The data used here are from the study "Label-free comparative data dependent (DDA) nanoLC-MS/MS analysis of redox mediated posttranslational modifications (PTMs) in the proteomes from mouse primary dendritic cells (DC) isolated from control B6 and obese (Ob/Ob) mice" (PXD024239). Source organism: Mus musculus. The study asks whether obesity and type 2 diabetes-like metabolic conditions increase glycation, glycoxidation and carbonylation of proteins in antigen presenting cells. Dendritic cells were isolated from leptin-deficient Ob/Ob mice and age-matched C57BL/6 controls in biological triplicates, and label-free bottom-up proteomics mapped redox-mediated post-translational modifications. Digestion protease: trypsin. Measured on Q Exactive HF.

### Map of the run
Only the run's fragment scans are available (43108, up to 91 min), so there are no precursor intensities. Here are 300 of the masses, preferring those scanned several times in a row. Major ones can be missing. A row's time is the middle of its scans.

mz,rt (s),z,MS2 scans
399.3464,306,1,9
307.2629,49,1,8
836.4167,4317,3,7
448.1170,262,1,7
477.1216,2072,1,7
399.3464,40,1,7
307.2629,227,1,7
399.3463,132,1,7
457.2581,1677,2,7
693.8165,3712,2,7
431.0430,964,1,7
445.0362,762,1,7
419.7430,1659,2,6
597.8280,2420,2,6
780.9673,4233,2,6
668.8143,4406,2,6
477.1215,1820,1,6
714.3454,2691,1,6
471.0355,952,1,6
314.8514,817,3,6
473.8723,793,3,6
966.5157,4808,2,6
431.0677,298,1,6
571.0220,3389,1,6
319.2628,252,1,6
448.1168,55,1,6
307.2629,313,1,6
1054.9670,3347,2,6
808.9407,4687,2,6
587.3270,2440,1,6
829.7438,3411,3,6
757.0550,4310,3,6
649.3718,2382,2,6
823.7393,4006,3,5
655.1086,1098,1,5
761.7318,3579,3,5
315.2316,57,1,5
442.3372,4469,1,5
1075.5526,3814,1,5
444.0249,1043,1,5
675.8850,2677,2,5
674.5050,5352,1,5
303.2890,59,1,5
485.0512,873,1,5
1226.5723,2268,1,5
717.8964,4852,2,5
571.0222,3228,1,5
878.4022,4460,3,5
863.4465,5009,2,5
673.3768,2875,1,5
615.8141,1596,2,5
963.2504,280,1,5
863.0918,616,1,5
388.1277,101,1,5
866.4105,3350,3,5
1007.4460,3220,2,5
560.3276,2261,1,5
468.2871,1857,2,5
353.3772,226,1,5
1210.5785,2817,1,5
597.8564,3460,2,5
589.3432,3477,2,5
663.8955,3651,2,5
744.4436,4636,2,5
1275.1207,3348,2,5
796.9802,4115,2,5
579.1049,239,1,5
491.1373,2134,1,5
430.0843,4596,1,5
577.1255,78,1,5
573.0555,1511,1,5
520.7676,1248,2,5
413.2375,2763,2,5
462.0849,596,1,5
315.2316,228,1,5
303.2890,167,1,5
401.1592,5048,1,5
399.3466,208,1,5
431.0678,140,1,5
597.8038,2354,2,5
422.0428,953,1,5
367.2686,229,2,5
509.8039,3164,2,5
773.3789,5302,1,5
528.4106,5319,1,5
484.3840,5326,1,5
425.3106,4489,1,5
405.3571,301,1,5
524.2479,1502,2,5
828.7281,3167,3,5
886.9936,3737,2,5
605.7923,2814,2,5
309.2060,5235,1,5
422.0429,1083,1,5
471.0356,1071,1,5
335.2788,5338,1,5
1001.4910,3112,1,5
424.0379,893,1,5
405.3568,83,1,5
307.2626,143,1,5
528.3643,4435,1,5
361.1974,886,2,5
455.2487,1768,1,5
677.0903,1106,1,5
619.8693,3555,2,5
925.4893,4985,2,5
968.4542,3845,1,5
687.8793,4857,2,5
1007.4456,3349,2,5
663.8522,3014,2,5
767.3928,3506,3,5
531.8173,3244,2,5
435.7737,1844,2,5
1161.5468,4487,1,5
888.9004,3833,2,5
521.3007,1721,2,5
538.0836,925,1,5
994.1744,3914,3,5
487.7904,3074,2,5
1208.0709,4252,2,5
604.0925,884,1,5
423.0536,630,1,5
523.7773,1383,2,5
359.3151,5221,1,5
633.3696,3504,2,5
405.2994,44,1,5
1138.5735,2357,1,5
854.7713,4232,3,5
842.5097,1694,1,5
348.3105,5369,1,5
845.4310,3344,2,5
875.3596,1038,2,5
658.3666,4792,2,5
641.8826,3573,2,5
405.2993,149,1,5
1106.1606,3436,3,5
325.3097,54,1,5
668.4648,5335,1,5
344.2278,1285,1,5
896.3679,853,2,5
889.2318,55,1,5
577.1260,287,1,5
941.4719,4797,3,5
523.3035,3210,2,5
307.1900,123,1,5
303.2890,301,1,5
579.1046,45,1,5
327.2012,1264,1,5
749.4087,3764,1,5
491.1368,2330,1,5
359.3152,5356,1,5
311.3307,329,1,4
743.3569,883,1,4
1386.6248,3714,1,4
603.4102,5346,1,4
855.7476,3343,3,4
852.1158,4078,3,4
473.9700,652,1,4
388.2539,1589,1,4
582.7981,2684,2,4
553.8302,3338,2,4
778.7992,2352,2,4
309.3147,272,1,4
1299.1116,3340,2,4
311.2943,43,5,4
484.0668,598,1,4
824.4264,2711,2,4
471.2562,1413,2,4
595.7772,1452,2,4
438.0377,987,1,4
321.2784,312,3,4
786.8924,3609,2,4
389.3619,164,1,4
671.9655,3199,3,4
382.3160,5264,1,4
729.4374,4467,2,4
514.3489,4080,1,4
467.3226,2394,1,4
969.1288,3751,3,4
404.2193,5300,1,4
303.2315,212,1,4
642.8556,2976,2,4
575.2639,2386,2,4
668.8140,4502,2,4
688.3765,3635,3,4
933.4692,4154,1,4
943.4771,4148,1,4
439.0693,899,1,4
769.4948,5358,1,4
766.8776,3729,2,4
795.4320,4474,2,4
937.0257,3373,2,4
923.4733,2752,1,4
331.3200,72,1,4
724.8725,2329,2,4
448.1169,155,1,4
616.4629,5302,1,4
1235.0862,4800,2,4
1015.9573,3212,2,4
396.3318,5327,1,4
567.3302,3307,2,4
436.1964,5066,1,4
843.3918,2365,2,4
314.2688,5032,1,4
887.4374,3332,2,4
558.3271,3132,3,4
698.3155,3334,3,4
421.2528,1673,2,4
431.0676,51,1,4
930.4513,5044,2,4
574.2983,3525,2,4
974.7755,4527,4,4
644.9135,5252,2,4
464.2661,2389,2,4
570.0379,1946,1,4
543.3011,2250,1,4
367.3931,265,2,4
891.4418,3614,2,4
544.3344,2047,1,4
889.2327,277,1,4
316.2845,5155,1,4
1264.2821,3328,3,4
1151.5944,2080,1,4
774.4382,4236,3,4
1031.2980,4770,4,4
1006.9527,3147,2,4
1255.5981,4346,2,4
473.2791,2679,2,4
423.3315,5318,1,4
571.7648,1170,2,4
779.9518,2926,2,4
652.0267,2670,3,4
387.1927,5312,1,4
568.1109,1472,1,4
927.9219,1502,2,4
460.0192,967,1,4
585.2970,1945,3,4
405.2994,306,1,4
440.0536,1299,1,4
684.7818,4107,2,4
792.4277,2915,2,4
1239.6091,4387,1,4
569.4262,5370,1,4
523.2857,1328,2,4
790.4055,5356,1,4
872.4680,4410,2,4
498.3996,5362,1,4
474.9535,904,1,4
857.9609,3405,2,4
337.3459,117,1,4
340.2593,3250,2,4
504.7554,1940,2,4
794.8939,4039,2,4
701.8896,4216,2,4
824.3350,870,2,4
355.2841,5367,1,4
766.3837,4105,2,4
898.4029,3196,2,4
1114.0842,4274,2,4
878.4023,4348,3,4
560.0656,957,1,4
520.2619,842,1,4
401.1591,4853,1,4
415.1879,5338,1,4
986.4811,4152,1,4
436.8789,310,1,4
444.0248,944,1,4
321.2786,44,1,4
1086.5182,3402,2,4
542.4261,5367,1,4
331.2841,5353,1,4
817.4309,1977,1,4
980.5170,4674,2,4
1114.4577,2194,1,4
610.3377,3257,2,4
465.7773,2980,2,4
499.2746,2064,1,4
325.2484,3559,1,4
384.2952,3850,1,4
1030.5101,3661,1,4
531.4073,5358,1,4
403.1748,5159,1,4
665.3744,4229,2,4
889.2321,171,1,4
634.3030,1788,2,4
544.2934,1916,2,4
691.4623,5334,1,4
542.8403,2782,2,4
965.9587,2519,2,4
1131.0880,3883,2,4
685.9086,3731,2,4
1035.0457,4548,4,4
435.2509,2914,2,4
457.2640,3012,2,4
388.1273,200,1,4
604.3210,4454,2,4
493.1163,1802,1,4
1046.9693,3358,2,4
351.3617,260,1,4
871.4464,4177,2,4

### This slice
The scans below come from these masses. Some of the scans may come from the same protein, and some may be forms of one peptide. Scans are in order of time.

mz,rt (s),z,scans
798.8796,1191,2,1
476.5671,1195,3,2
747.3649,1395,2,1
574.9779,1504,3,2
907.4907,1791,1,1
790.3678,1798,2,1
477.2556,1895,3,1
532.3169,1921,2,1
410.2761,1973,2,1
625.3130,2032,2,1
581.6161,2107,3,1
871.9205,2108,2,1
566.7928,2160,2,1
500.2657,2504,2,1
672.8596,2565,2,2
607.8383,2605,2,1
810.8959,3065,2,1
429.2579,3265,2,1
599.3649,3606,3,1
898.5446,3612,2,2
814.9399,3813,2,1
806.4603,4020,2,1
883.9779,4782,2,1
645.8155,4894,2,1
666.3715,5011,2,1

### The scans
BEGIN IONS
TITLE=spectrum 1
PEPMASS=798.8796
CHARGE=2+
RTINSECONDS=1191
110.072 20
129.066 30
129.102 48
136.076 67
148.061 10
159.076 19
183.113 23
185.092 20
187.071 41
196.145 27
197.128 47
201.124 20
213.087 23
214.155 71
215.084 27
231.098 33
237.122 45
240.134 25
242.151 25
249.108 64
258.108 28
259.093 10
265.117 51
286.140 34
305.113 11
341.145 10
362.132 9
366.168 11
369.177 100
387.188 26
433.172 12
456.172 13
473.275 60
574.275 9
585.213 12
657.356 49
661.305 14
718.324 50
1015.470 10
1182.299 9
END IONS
Matched peaks: y5 at 473.28, y7 +PS at 657.36, y10 +DEN at 1015.47, b2 +QI at 242.15, y1-H2O at 129.10, a2 at 214.16
Proposed peptide: QIPDQDENPSPAASK
P(correct): 0.90
Protein: Serine/threonine-protein kinase 10 (Stk10, O55098)

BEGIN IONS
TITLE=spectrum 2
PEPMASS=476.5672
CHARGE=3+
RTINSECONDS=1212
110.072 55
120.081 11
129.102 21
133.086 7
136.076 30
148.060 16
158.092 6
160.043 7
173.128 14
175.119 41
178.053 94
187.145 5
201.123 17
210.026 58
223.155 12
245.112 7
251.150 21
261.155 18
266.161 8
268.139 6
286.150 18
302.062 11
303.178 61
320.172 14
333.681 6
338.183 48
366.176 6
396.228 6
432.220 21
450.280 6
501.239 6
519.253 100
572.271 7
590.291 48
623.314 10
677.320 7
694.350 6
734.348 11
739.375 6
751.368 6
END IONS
Matched peaks: y1 +R at 175.12, y2 +Q at 303.18, y3 +E at 432.22, y4 +S at 519.25, y5 +A at 590.29, y6 +S at 677.32, y7 +G at 734.35, b2 +SL at 201.12, b3 +H at 338.18, b6 +IN[Deamidated]G at 623.31, b7 +A at 694.35, b8 +G at 751.37, y1-NH3 at 158.09, y2-NH3 at 286.15, y4-H2O at 501.24, b3-H2O at 320.17, a2 at 173.13, internal LH-CO at 223.16, internal LH at 251.15, internal HIN[Deamidated] at 366.18, imm H at 110.07
Proposed peptide: SLHIN[Deamidated]GAGSASEQR
P(correct): 0.95
Protein: Serine/threonine-protein kinase 10 (Stk10, O55098)

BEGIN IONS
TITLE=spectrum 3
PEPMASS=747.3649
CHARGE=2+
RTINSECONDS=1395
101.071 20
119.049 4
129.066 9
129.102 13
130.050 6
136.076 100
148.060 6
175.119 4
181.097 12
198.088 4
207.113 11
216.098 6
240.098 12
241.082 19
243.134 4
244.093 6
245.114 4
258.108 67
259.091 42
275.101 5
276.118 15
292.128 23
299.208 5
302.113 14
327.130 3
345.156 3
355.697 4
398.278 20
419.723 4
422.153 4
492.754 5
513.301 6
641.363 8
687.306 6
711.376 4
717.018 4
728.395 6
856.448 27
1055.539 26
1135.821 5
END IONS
Matched peaks: y1 +E at 148.06, y2 +Q at 276.12, b3 +KGI at 299.21, b4 +V at 398.28, b5 +D at 513.30, b6 +Q at 641.36, b7 +S at 728.40, b8 +Q at 856.45, b9²⁺ +Q at 492.75, b10 +A at 1055.54, y1-H2O at 130.05, y2-H2O at 258.11, y2-NH3 at 259.09, y3-NH3 at 422.15, b7-NH3 at 711.38, b7-H2O²⁺ at 355.70, b8-H2O²⁺ at 419.72, internal QS-H2O at 198.09, internal QS at 216.10, internal DQ at 244.09, internal YQ at 292.13, imm Q at 101.07, imm Y at 136.08
Proposed peptide: KGIVDQSQQAYQE
P(correct): 0.99
Protein: 14-3-3 protein zeta/delta (Ywhaz, P63101)

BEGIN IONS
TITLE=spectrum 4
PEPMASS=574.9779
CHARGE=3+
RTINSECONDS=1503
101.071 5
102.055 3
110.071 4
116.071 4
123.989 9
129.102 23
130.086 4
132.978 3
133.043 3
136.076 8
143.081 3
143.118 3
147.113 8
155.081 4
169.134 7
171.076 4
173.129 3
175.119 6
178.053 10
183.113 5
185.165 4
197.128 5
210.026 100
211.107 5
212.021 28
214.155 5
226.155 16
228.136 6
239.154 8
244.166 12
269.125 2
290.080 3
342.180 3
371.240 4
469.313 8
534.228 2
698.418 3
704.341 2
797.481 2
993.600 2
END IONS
Matched peaks: y1 +K at 147.11, y2 +P at 244.17, y4 +PK at 469.31, y6 +TQ at 698.42, y7 +V at 797.48, y9 +PV at 993.60, b2 +LN at 228.14, b3 +N at 342.18, y1-H2O at 129.10, y1-NH3 at 130.09, y2-H2O at 226.16, b2-NH3 at 211.11, imm Q at 101.07, imm E at 102.06, imm C(cam) at 133.04
Proposed peptide: LNNVC[Carbamidomethyl]EPVVTQPKPK
P(correct): 0.99
Protein: Heat shock protein 105 kDa (Hsph1, Q61699)

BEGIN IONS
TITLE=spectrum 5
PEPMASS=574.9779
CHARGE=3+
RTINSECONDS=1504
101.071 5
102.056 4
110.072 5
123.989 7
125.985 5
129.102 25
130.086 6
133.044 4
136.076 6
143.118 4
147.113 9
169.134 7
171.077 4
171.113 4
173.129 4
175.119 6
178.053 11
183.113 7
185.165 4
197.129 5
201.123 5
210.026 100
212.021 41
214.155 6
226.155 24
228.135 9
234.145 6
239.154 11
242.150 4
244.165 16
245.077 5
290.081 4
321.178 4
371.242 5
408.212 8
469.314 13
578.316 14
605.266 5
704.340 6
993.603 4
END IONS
Same precursor as scan 4 and at about the same time. Recurring here: scan 4's b2, y1, y2, y4 and y9.
Matched peaks: y1 +K at 147.11, y2 +P at 244.17, y4 +PK at 469.31, y9 at 993.60, b2 +LN at 228.14, y1-H2O at 129.10, y1-NH3 at 130.09, y2-H2O at 226.16, imm Q at 101.07, imm E at 102.06, imm C(cam) at 133.04
Proposed peptide: LNNVC[Carbamidomethyl]EPVVTQPKPK
P(correct): 0.90
Protein: Heat shock protein 105 kDa (Hsph1, Q61699)

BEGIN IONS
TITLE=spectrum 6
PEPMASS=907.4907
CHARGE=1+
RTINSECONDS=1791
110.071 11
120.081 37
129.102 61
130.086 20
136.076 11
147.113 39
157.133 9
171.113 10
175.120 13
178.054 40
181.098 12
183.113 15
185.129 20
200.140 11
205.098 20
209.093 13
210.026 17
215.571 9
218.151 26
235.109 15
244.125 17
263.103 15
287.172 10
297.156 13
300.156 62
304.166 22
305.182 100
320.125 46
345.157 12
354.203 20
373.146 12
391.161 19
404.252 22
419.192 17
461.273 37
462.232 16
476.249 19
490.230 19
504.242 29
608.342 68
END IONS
Matched peaks: y1 +K at 147.11, y2 +A at 218.15, y3 +S at 305.18, y4 +V at 404.25, y5 +G at 461.27, y6 +F at 608.34, b2 +LA at 185.13, b3 +D at 300.16, b5 +FG at 504.24, y1-H2O at 129.10, y2-H2O at 200.14, y3-H2O at 287.17, a2 at 157.13, a5 at 476.25, internal FG at 205.10, internal DF-CO at 235.11, internal DF at 263.10, internal FGV at 304.17, internal DFG at 320.13, internal ADFG at 391.16, internal DFGV at 419.19, imm F at 120.08
Proposed peptide: LADFGVSAK
P(correct): 0.99
Protein: Serine/threonine-protein kinase 10 (Stk10, O55098) (or a close relative)

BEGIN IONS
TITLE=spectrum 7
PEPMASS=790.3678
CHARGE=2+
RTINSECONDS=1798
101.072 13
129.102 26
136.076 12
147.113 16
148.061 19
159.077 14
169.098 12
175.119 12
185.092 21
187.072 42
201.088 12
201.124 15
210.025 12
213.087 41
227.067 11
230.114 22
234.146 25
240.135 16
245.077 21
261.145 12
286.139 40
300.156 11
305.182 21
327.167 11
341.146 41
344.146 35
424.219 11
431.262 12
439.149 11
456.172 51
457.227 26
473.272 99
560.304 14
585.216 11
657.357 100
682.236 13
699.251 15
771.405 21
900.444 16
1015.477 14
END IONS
Against scan 1, this peptide measures about 17.02 Da lighter. Recurring here: scan 1's y5, y7 and y10.
Matched peaks: y1 +K at 147.11, y2 +S at 234.15, y3 +A at 305.18, y5 +PA at 473.27, y6 +S at 560.30, y7 +P at 657.36, y8 +N at 771.41, y9 +E at 900.44, y10 +D at 1015.48, y1-H2O at 129.10, internal AAS at 230.11, internal PAA at 240.14, internal SPAA at 327.17, internal PDQ at 341.15, internal PSPAA at 424.22, internal PDQD at 456.17, internal PDQDE at 585.22, imm Q at 101.07
Proposed peptide: [Gln->pyro-Glu]-QIPDQDENPSPAASK
P(correct): 0.99
Protein: Serine/threonine-protein kinase 10 (Stk10, O55098)

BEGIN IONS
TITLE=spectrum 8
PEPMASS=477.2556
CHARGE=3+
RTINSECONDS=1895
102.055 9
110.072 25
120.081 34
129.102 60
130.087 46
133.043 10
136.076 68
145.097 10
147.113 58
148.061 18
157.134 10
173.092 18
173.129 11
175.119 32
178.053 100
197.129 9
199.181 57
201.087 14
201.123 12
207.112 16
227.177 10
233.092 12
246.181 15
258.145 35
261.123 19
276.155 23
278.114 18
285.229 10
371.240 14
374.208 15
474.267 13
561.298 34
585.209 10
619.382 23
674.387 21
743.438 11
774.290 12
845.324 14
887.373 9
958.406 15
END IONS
Matched peaks: y1 +K at 147.11, y2 +V at 246.18, y5 +PYI at 619.38, b2 +IL at 227.18, y1-H2O at 129.10, y1-NH3 at 130.09, a2 at 199.18, internal PYI at 374.21, imm H at 110.07, imm C(cam) at 133.04, imm Y at 136.08
Proposed peptide: ILATC[Carbamidomethyl]DHPYIVK
P(correct): 0.80
Protein: Serine/threonine-protein kinase 10 (Stk10, O55098), if the peptide is right

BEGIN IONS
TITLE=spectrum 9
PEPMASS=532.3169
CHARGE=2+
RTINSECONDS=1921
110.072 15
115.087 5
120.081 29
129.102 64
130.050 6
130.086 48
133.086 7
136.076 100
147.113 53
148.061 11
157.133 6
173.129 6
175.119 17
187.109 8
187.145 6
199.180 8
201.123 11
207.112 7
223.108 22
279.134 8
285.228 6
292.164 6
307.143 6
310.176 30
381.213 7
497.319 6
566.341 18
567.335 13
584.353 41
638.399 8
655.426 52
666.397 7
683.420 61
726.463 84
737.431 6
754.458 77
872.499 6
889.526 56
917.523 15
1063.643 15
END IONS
Matched peaks: y1 +K at 147.11, y2 +Y at 310.18, y3 +A at 381.21, b4 at 497.32, b5 +S at 584.35, b6 +V at 683.42, b7 +A at 754.46, b8 +Y at 917.52, y1-H2O at 129.10, y1-NH3 at 130.09, y2-H2O at 292.16, b5-H2O at 566.34, b6-NH3 at 666.40, b7-NH3 at 737.43, a6 at 655.43, a7 at 726.46, a8 at 889.53, internal LS-CO at 173.13, internal SV at 187.11, internal LS at 201.12, imm Y at 136.08
Proposed peptide: RNLLSVAYK
P(correct): 0.99
Protein: 14-3-3 protein zeta/delta (Ywhaz, P63101) (or a close relative)

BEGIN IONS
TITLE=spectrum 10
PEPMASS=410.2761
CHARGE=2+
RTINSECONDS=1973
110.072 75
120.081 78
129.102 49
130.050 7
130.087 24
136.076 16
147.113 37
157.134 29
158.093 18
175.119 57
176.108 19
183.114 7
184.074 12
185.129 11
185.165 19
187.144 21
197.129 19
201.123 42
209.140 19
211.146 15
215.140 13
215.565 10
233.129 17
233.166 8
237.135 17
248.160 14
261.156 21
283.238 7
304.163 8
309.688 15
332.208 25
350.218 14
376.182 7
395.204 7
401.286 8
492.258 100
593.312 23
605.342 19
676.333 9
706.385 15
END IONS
Matched peaks: no assignments
Proposed peptide: no peptide assigned

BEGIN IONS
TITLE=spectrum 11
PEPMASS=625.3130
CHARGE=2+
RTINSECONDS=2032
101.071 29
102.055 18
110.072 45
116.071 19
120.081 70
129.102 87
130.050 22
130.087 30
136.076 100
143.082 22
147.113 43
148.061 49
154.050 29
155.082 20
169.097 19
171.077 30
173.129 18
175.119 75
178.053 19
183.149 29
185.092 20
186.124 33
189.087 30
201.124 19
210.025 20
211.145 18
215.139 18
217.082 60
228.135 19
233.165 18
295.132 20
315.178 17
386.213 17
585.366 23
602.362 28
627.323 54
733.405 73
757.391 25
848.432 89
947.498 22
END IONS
Matched peaks: y1 +R at 175.12, y5 at 602.36, y6 +M at 733.41, y7 +D at 848.43, y8 +V at 947.50, b2 +ST at 189.09, b2-H2O at 171.08, imm Q at 101.07
Proposed peptide: STNVDMSLVQR
P(correct): 0.99
Protein: Annexin A11 (Anxa11, P97384)

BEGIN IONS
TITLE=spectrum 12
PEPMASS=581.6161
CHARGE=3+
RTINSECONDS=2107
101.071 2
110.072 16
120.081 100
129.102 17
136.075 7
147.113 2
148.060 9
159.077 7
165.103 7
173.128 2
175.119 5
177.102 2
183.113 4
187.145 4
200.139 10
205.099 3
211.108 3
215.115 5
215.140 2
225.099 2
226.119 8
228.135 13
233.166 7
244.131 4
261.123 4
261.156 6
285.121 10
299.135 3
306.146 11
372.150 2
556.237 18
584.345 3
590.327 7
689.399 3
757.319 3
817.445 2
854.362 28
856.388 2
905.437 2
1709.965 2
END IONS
Matched peaks: y1 +E at 148.06, y2 +H at 285.12, y3 +S at 372.15, y5 +PS at 556.24, y7 +SN at 757.32, y8 +P at 854.36, b2 +TG at 159.08, b3 +F at 306.15, internal GF-CO at 177.10, internal IN-CO at 200.14, internal GF at 205.10, internal SH at 225.10, internal IN at 228.14, internal DK at 244.13, internal PSN at 299.14, imm H at 110.07, imm F at 120.08
Proposed peptide: TGFINLDKPSNPSSHE
P(correct): 0.99
Protein: H/ACA ribonucleoprotein complex subunit DKC1 (Dkc1, Q9ESX5)

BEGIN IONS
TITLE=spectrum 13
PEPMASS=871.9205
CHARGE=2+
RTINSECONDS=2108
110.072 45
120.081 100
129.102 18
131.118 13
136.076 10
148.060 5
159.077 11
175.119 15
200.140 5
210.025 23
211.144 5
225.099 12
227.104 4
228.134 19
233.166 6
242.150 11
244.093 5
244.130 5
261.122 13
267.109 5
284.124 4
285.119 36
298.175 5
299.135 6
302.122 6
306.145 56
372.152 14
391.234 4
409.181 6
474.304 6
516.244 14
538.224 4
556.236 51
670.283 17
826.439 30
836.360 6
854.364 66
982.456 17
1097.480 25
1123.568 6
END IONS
The same neutral mass as scan 12, at another charge and at about the same time. Recurring here: scan 12's b2, b3, y1, y2, y3, y5 and y8.
Matched peaks: y1 +E at 148.06, y2 +H at 285.12, y3 +S at 372.15, y5 +PS at 556.24, y6 +N at 670.28, y8 +PS at 854.36, y9 +K at 982.46, y10 +D at 1097.48, b2 +TG at 159.08, b3 +F at 306.15, y2-H2O at 267.11, y5-H2O at 538.22, y8-H2O at 836.36, b5-NH3 at 516.24, internal IN-CO at 200.14, internal SH at 225.10, internal IN at 228.13, internal DK at 244.13, internal PSN at 299.14, internal PSSH at 409.18, imm H at 110.07, imm F at 120.08
Proposed peptide: TGFINLDKPSNPSSHE
P(correct): 0.99
Protein: H/ACA ribonucleoprotein complex subunit DKC1 (Dkc1, Q9ESX5)

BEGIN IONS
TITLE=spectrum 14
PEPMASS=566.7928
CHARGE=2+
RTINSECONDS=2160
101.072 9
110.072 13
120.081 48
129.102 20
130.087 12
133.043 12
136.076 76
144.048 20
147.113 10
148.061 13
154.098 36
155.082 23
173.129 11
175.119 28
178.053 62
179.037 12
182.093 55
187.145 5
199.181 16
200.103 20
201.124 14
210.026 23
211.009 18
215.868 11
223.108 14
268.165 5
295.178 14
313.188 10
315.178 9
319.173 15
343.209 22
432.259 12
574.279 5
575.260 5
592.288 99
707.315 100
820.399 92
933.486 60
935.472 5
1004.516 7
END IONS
Matched peaks: y1 +R at 175.12, y3 +GS at 319.17, y4 +L at 432.26, y5 +C[Carbamidomethyl] at 592.29, y6 +D at 707.32, y7 +I at 820.40, y8 +I at 933.49, y9 +A at 1004.52, b2 +QA at 200.10, b3 +I at 313.19, y5-H2O at 574.28, y5-NH3 at 575.26, b2-H2O at 182.09, b3-H2O at 295.18, a1 at 101.07, imm C(cam) at 133.04
Proposed peptide: QAIIDC[Carbamidomethyl]LGSR
P(correct): 0.99
Protein: Annexin A11 (Anxa11, P97384)

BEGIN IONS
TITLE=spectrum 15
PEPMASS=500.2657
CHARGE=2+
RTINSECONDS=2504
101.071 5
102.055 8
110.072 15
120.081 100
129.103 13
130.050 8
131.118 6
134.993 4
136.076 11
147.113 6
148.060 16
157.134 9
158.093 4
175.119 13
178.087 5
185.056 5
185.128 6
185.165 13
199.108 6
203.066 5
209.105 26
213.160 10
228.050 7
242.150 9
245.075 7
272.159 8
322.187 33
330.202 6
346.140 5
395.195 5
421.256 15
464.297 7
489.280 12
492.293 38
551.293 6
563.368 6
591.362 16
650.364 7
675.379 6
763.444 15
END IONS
Matched peaks: y1 +E at 148.06, b2 +AH at 209.11, b3 +L at 322.19, b4 +V at 421.26, b5 +A at 492.29, b6 +V at 591.36, y1-H2O at 130.05, y2-NH3 at 245.08, a5 at 464.30, a6 at 563.37, internal LV-CO at 185.17, internal LV at 213.16, imm E at 102.06, imm H at 110.07, imm F at 120.08
Proposed peptide: AHLVAVFNE
P(correct): 0.99
Protein: Annexin A11 (Anxa11, P97384)

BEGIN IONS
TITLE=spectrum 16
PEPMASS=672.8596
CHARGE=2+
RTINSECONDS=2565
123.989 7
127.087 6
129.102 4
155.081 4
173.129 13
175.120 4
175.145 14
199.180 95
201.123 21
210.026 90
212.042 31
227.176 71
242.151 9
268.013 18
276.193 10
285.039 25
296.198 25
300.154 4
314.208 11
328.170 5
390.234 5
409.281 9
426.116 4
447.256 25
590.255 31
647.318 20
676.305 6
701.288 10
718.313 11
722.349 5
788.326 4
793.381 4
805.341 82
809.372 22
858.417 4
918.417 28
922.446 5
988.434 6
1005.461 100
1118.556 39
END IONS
Matched peaks: y5 at 590.26, y6 +Q at 718.31, y7 +S at 805.34, y8 +L at 918.42, y9 +S at 1005.46, y10 +I at 1118.56, b2 +LL at 227.18, y6-NH3 at 701.29, y7-NH3 at 788.33, y9-NH3 at 988.43, b4-H2O at 409.28, a2 at 199.18, internal IS-CO at 173.13, internal IS at 201.12, internal LIS-H2O at 296.20, internal LIS at 314.21
Proposed peptide: LLISLSQGNRDE
P(correct): 0.99
Protein: Annexin A11 (Anxa11, P97384)

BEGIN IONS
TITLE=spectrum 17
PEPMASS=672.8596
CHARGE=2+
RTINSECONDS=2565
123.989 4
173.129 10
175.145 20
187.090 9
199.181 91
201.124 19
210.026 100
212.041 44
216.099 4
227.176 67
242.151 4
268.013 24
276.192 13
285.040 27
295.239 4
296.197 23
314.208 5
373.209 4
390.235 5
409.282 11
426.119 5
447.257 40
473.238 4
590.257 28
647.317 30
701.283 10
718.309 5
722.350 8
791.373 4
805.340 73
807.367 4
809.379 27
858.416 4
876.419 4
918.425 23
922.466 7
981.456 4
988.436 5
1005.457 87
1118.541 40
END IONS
Same precursor as scan 16 and at about the same time. Recurring here: scan 16's b2, y5, y6, y7, y8, y9 and y10.
Matched peaks: y5 at 590.26, y6 +Q at 718.31, y7 +S at 805.34, y8 +L at 918.43, y9 +S at 1005.46, y10 +I at 1118.54, b2 +LL at 227.18, y6-NH3 at 701.28, y9-NH3 at 988.44, b4-H2O at 409.28, a2 at 199.18, internal IS-CO at 173.13, internal IS at 201.12, internal SQ at 216.10, internal LIS-H2O at 296.20, internal LIS at 314.21
Proposed peptide: LLISLSQGNRDE
P(correct): 0.99
Protein: Annexin A11 (Anxa11, P97384)

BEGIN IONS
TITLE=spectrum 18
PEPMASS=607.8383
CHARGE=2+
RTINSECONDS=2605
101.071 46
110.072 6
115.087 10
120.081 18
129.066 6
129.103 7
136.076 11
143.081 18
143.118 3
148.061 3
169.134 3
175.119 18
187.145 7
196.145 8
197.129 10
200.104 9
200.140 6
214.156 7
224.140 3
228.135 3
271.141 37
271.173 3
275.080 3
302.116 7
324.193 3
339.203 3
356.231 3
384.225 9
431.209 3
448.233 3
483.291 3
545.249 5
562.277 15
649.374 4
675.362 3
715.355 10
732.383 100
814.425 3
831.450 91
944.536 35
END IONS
Matched peaks: y1 +R at 175.12, y3 +C[Carbamidomethyl]L at 448.23, y4 +N at 562.28, y5 +L at 675.36, y6 +G at 732.38, y7 +V at 831.45, y8 +I at 944.54, b2 +AA at 143.08, b3 +Q at 271.14, b4 +I at 384.23, b5 +V at 483.29, y3-NH3 at 431.21, y4-NH3 at 545.25, y6-NH3 at 715.36, y7-NH3 at 814.43, a2 at 115.09, a4 at 356.23, internal AQ at 200.10, internal LN-CO at 200.14, internal LN at 228.14, internal NC[Carbamidomethyl] at 275.08, imm Q at 101.07
Proposed peptide: AAQIVGLNC[Carbamidomethyl]LR
P(correct): 0.99
Protein: Heat shock protein 105 kDa (Hsph1, Q61699)

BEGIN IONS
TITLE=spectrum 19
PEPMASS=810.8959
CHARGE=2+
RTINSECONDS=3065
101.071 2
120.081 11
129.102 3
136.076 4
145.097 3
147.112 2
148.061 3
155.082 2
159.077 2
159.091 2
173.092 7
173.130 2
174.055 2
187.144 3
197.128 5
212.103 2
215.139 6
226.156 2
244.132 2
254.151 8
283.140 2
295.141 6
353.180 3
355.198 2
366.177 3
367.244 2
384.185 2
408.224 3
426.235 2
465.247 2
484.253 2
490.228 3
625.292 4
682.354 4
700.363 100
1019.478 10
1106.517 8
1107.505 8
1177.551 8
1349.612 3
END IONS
Matched peaks: y1 +E at 148.06, y4 +RDA at 490.23, y6 +PL at 700.36, y9 +GFD at 1019.48, y10 +S at 1106.52, y11 +A at 1177.55, b2 +GT at 159.08, y6-H2O at 682.35, b3-H2O at 254.15, b4-H2O at 355.20, b5-H2O at 426.24, internal TA-CO at 145.10, internal TA-H2O at 155.08, internal TA at 173.09, internal TI-CO at 187.14, internal TI-H2O at 197.13, internal TI at 215.14, internal TAA at 244.13, internal PLR at 367.24, imm F at 120.08
Proposed peptide: GTITAASGFDPLRDAE
P(correct): 0.99
Protein: Annexin A11 (Anxa11, P97384)

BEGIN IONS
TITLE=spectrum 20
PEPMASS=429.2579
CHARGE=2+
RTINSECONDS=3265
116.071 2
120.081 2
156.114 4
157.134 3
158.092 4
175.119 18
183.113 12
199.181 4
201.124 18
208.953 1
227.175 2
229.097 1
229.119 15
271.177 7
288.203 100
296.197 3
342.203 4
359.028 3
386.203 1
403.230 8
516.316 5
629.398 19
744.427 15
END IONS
Matched peaks: y1 +R at 175.12, y2 +I at 288.20, y3 +D at 403.23, y4 +L at 516.32, y5 +L at 629.40, y6 +D at 744.43, b2 +LD at 229.12, b3 +L at 342.20, y1-NH3 at 158.09, y2-NH3 at 271.18, y3-NH3 at 386.20, a2 at 201.12, internal LL-CO at 199.18, internal LL at 227.18
Proposed peptide: LDLLDIR
P(correct): 0.98
Protein: Annexin A11 (Anxa11, P97384) (or a close relative)

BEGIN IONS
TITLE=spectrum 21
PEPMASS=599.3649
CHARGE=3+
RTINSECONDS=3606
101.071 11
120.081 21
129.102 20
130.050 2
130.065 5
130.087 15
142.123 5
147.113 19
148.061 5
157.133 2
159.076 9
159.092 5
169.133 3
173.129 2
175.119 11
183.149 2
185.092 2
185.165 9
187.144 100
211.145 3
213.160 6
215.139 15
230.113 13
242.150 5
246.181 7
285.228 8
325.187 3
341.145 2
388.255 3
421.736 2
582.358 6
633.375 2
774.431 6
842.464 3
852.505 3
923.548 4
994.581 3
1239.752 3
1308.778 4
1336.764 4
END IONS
Matched peaks: y1 +K at 147.11, y2 +V at 246.18, y4 +AA at 388.26, y11 at 1239.75, b2 +TL at 215.14, y1-H2O at 129.10, y1-NH3 at 130.09, a2 at 187.14, internal TG at 159.08, internal PL-CO at 183.15, internal PL at 211.15, internal TGA at 230.11, internal GAL at 242.15, imm Q at 101.07, imm F at 120.08
Proposed peptide: TLTGALFQRPPLIAAVK
P(correct): 0.85
Protein: H/ACA ribonucleoprotein complex subunit DKC1 (Dkc1, Q9ESX5)

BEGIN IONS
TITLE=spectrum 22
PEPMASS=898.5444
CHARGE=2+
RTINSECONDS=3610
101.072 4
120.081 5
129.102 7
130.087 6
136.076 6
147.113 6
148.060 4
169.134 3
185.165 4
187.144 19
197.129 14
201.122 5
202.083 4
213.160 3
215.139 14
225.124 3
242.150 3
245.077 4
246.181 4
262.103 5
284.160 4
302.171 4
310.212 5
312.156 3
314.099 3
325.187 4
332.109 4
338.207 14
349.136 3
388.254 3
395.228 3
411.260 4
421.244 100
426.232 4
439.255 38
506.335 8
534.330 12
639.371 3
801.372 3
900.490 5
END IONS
The same neutral mass as scan 21, at another charge and at about the same time. Recurring here: that scan's b2, y1, y2 and y4.
Matched peaks: y1 +K at 147.11, y2 +V at 246.18, y4 +AA at 388.25, b2 +TL at 215.14, y1-H2O at 129.10, y1-NH3 at 130.09, b2-H2O at 197.13, b5-H2O at 426.23, b12-H2O²⁺ at 639.37, a2 at 187.14, internal GAL at 242.15, imm Q at 101.07, imm F at 120.08
Proposed peptide: TLTGALFQRPPLIAAVK
P(correct): 0.50
Protein: H/ACA ribonucleoprotein complex subunit DKC1 (Dkc1, Q9ESX5), if the peptide is right

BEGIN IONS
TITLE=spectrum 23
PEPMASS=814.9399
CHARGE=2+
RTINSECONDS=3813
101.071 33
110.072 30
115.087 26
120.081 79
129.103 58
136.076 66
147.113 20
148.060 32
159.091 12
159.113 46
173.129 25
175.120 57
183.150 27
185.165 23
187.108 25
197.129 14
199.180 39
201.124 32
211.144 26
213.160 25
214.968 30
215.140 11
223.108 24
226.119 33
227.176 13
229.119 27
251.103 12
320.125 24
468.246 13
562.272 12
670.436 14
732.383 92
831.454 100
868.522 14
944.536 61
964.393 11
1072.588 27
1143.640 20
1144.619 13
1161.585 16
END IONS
Compared with scan 18, the neutral mass is about 414.20 Da heavier. Recurring here: that scan's y1, y4, y6, y7 and y8.
Matched peaks: y1 +R at 175.12, y4 +NC[Carbamidomethyl]L at 562.27, y6 +GL at 732.38, y7 +V at 831.45, y8 +I at 944.54, y9 +Q at 1072.59, y10 +A at 1143.64, b2 +SV at 187.11, b5-H2O at 468.25, a2 at 159.11, imm Q at 101.07
Proposed peptide: SVLDAAQIVGLNC[Carbamidomethyl]LR
P(correct): 0.99
Protein: Heat shock protein 105 kDa (Hsph1, Q61699)

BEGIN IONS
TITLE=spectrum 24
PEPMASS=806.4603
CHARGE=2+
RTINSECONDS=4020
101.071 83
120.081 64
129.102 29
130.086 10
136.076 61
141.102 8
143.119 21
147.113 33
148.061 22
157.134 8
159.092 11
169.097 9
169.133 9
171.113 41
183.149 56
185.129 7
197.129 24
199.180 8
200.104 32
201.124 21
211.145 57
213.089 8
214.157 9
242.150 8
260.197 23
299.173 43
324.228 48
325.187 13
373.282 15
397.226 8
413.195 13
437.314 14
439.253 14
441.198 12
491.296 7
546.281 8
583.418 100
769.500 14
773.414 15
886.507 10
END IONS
Matched peaks: y1 +K at 147.11, y2 +L at 260.20, y3 +L at 373.28, y5 +PL at 583.42, y6 +W at 769.50, b2 +VA at 171.11, b3 +Q at 299.17, y1-H2O at 129.10, y1-NH3 at 130.09, a2 at 143.12, internal PLL at 324.23, internal WPL at 397.23, internal PLLL at 437.31, imm Q at 101.07, imm W at 159.09
Proposed peptide: VAQLDTSQWPLLLK
P(correct): 0.95
Protein: H/ACA ribonucleoprotein complex subunit DKC1 (Dkc1, Q9ESX5)

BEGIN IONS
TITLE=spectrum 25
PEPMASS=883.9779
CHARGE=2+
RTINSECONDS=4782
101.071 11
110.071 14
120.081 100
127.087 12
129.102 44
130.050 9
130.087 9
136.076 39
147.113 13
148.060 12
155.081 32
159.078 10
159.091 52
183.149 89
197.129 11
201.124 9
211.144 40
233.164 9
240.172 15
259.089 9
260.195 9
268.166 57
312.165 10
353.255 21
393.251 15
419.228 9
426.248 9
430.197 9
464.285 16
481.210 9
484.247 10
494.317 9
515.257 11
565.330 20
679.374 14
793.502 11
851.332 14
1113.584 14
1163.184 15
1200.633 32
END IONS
Matched peaks: y1 +K at 147.11, y2 +L at 260.20, y4 +GF at 464.29, y5 +T at 565.33, y6 +N at 679.37, y10 at 1113.58, y11 +S at 1200.63, b3 +LGP at 268.17, y1-H2O at 129.10, y1-NH3 at 130.09, a3 at 240.17, internal GP-CO at 127.09, internal GP at 155.08, internal PL-CO at 183.15, internal SL at 201.12, internal PL at 211.14, internal TGFL at 419.23, imm F at 120.08, imm W at 159.09
Proposed peptide: LGPLWSSSLFNTGFLK
P(correct): 0.98
Protein: tRNA (guanine(27)-N(2))-dimethyltransferase (Trmt1l, A2RSY6)

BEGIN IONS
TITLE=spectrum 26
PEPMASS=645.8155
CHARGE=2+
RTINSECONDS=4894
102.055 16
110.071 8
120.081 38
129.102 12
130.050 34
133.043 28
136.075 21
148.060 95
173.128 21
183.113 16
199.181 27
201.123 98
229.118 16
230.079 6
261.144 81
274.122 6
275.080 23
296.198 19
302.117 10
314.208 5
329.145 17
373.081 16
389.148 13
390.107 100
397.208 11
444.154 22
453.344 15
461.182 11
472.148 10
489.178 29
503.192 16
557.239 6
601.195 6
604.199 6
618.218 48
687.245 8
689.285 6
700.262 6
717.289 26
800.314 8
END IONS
Matched peaks: y1 +E at 148.06, y2 +L at 261.14, b2 +DI at 229.12, b3 +C[Carbamidomethyl] at 389.15, b4 +N at 503.19, b5 +D at 618.22, b6 +V at 717.29, y1-H2O at 130.05, b5-NH3 at 601.20, b6-NH3 at 700.26, a2 at 201.12, internal ND at 230.08, internal IC[Carbamidomethyl] at 274.12, internal C[Carbamidomethyl]N at 275.08, internal LSL-H2O at 296.20, internal LSL at 314.21, internal NDV at 329.15, internal C[Carbamidomethyl]ND at 390.11, internal C[Carbamidomethyl]NDV at 489.18, imm E at 102.06, imm C(cam) at 133.04
Proposed peptide: DIC[Carbamidomethyl]NDVLSLLE
P(correct): 0.99
Protein: 14-3-3 protein zeta/delta (Ywhaz, P63101)

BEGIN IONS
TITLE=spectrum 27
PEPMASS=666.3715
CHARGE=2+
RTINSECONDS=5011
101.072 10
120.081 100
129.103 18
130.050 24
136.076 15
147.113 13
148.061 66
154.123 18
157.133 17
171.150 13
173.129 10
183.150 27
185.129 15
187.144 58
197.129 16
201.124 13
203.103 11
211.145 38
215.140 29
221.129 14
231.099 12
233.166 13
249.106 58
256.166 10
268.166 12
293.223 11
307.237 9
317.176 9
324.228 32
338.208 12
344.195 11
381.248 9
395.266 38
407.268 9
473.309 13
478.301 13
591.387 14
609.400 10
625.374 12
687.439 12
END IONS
Matched peaks: y1 +K at 147.11, y5 at 473.31, y7 +TL at 687.44, b3 +[Gln->pyro-Glu]-QII at 338.21, y1-H2O at 129.10, y2-NH3 at 201.12, a2 at 197.13, internal LAA at 256.17, imm Q at 101.07, imm F at 120.08
Proposed peptide: [Gln->pyro-Glu]-QIIFC[Carbamidomethyl]TLAALAK
P(correct): 0.90
Protein: tRNA (guanine(27)-N(2))-dimethyltransferase (Trmt1l, A2RSY6)

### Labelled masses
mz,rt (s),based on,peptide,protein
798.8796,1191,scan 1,QIPDQDENPSPAASK,Stk10
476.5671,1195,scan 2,SLHIN[Deamidated]GAGSASEQR,Stk10
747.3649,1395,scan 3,KGIVDQSQQAYQE,Ywhaz
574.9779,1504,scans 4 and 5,LNNVC[Carbamidomethyl]EPVVTQPKPK,Hsph1
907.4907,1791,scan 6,LADFGVSAK,Stk10 (or a close relative)
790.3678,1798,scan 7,[Gln->pyro-Glu]-QIPDQDENPSPAASK,Stk10
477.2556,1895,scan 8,ILATC[Carbamidomethyl]DHPYIVK (uncertain),"Stk10, if the peptide is right"
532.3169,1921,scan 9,RNLLSVAYK,Ywhaz (or a close relative)
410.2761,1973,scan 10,not assigned,-
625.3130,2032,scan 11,STNVDMSLVQR,Anxa11
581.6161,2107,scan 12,TGFINLDKPSNPSSHE,Dkc1
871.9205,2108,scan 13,TGFINLDKPSNPSSHE,Dkc1
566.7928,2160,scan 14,QAIIDC[Carbamidomethyl]LGSR,Anxa11
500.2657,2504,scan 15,AHLVAVFNE,Anxa11
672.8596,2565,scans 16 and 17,LLISLSQGNRDE,Anxa11
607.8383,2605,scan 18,AAQIVGLNC[Carbamidomethyl]LR,Hsph1
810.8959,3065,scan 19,GTITAASGFDPLRDAE,Anxa11
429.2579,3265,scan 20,LDLLDIR,Anxa11 (or a close relative)
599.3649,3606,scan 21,TLTGALFQRPPLIAAVK,Dkc1
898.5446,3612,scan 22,TLTGALFQRPPLIAAVK (uncertain),"Dkc1, if the peptide is right"
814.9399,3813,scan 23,SVLDAAQIVGLNC[Carbamidomethyl]LR,Hsph1
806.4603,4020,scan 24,VAQLDTSQWPLLLK,Dkc1
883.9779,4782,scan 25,LGPLWSSSLFNTGFLK,Trmt1l
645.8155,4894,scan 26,DIC[Carbamidomethyl]NDVLSLLE,Ywhaz
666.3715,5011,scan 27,[Gln->pyro-Glu]-QIIFC[Carbamidomethyl]TLAALAK,Trmt1l

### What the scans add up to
- Scans 1, 2, 6 and 7: 3 peptides of Serine/threonine-protein kinase 10 (Stk10, O55098). These scans cover residues 173-181, 428-442 and 823-836 of its 966 residues. 1 of the peptides could also come from a close relative. Scan 8 may belong here too.
- Scans 3, 9 and 26: 3 peptides of 14-3-3 protein zeta/delta (Ywhaz, P63101). These scans cover residues 41-49, 92-102 and 139-151 of its 245 residues. 1 of the peptides could also come from a close relative.
- Scans 4, 5, 18 and 23: 3 peptides of Heat shock protein 105 kDa (Hsph1, Q61699). These scans cover residues 155-169 and 793-807 of its 858 residues.
- Scans 11, 14, 15, 16, 17, 19 and 20: 6 peptides of Annexin A11 (Anxa11, P97384). These scans cover residues 190-205, 219-228, 335-357, 387-395 and 462-468 of its 503 residues. 1 of the peptides could also come from a close relative.
- Scans 12, 13, 21 and 24: 3 peptides of H/ACA ribonucleoprotein complex subunit DKC1 (Dkc1, Q9ESX5). These scans cover residues 44-57, 89-104 and 175-191 of its 509 residues. Scan 22 may belong here too.
- Scans 25 and 27: 2 peptides of tRNA (guanine(27)-N(2))-dimethyltransferase (Trmt1l, A2RSY6). These scans cover residues 258-269 and 522-537 of its 728 residues.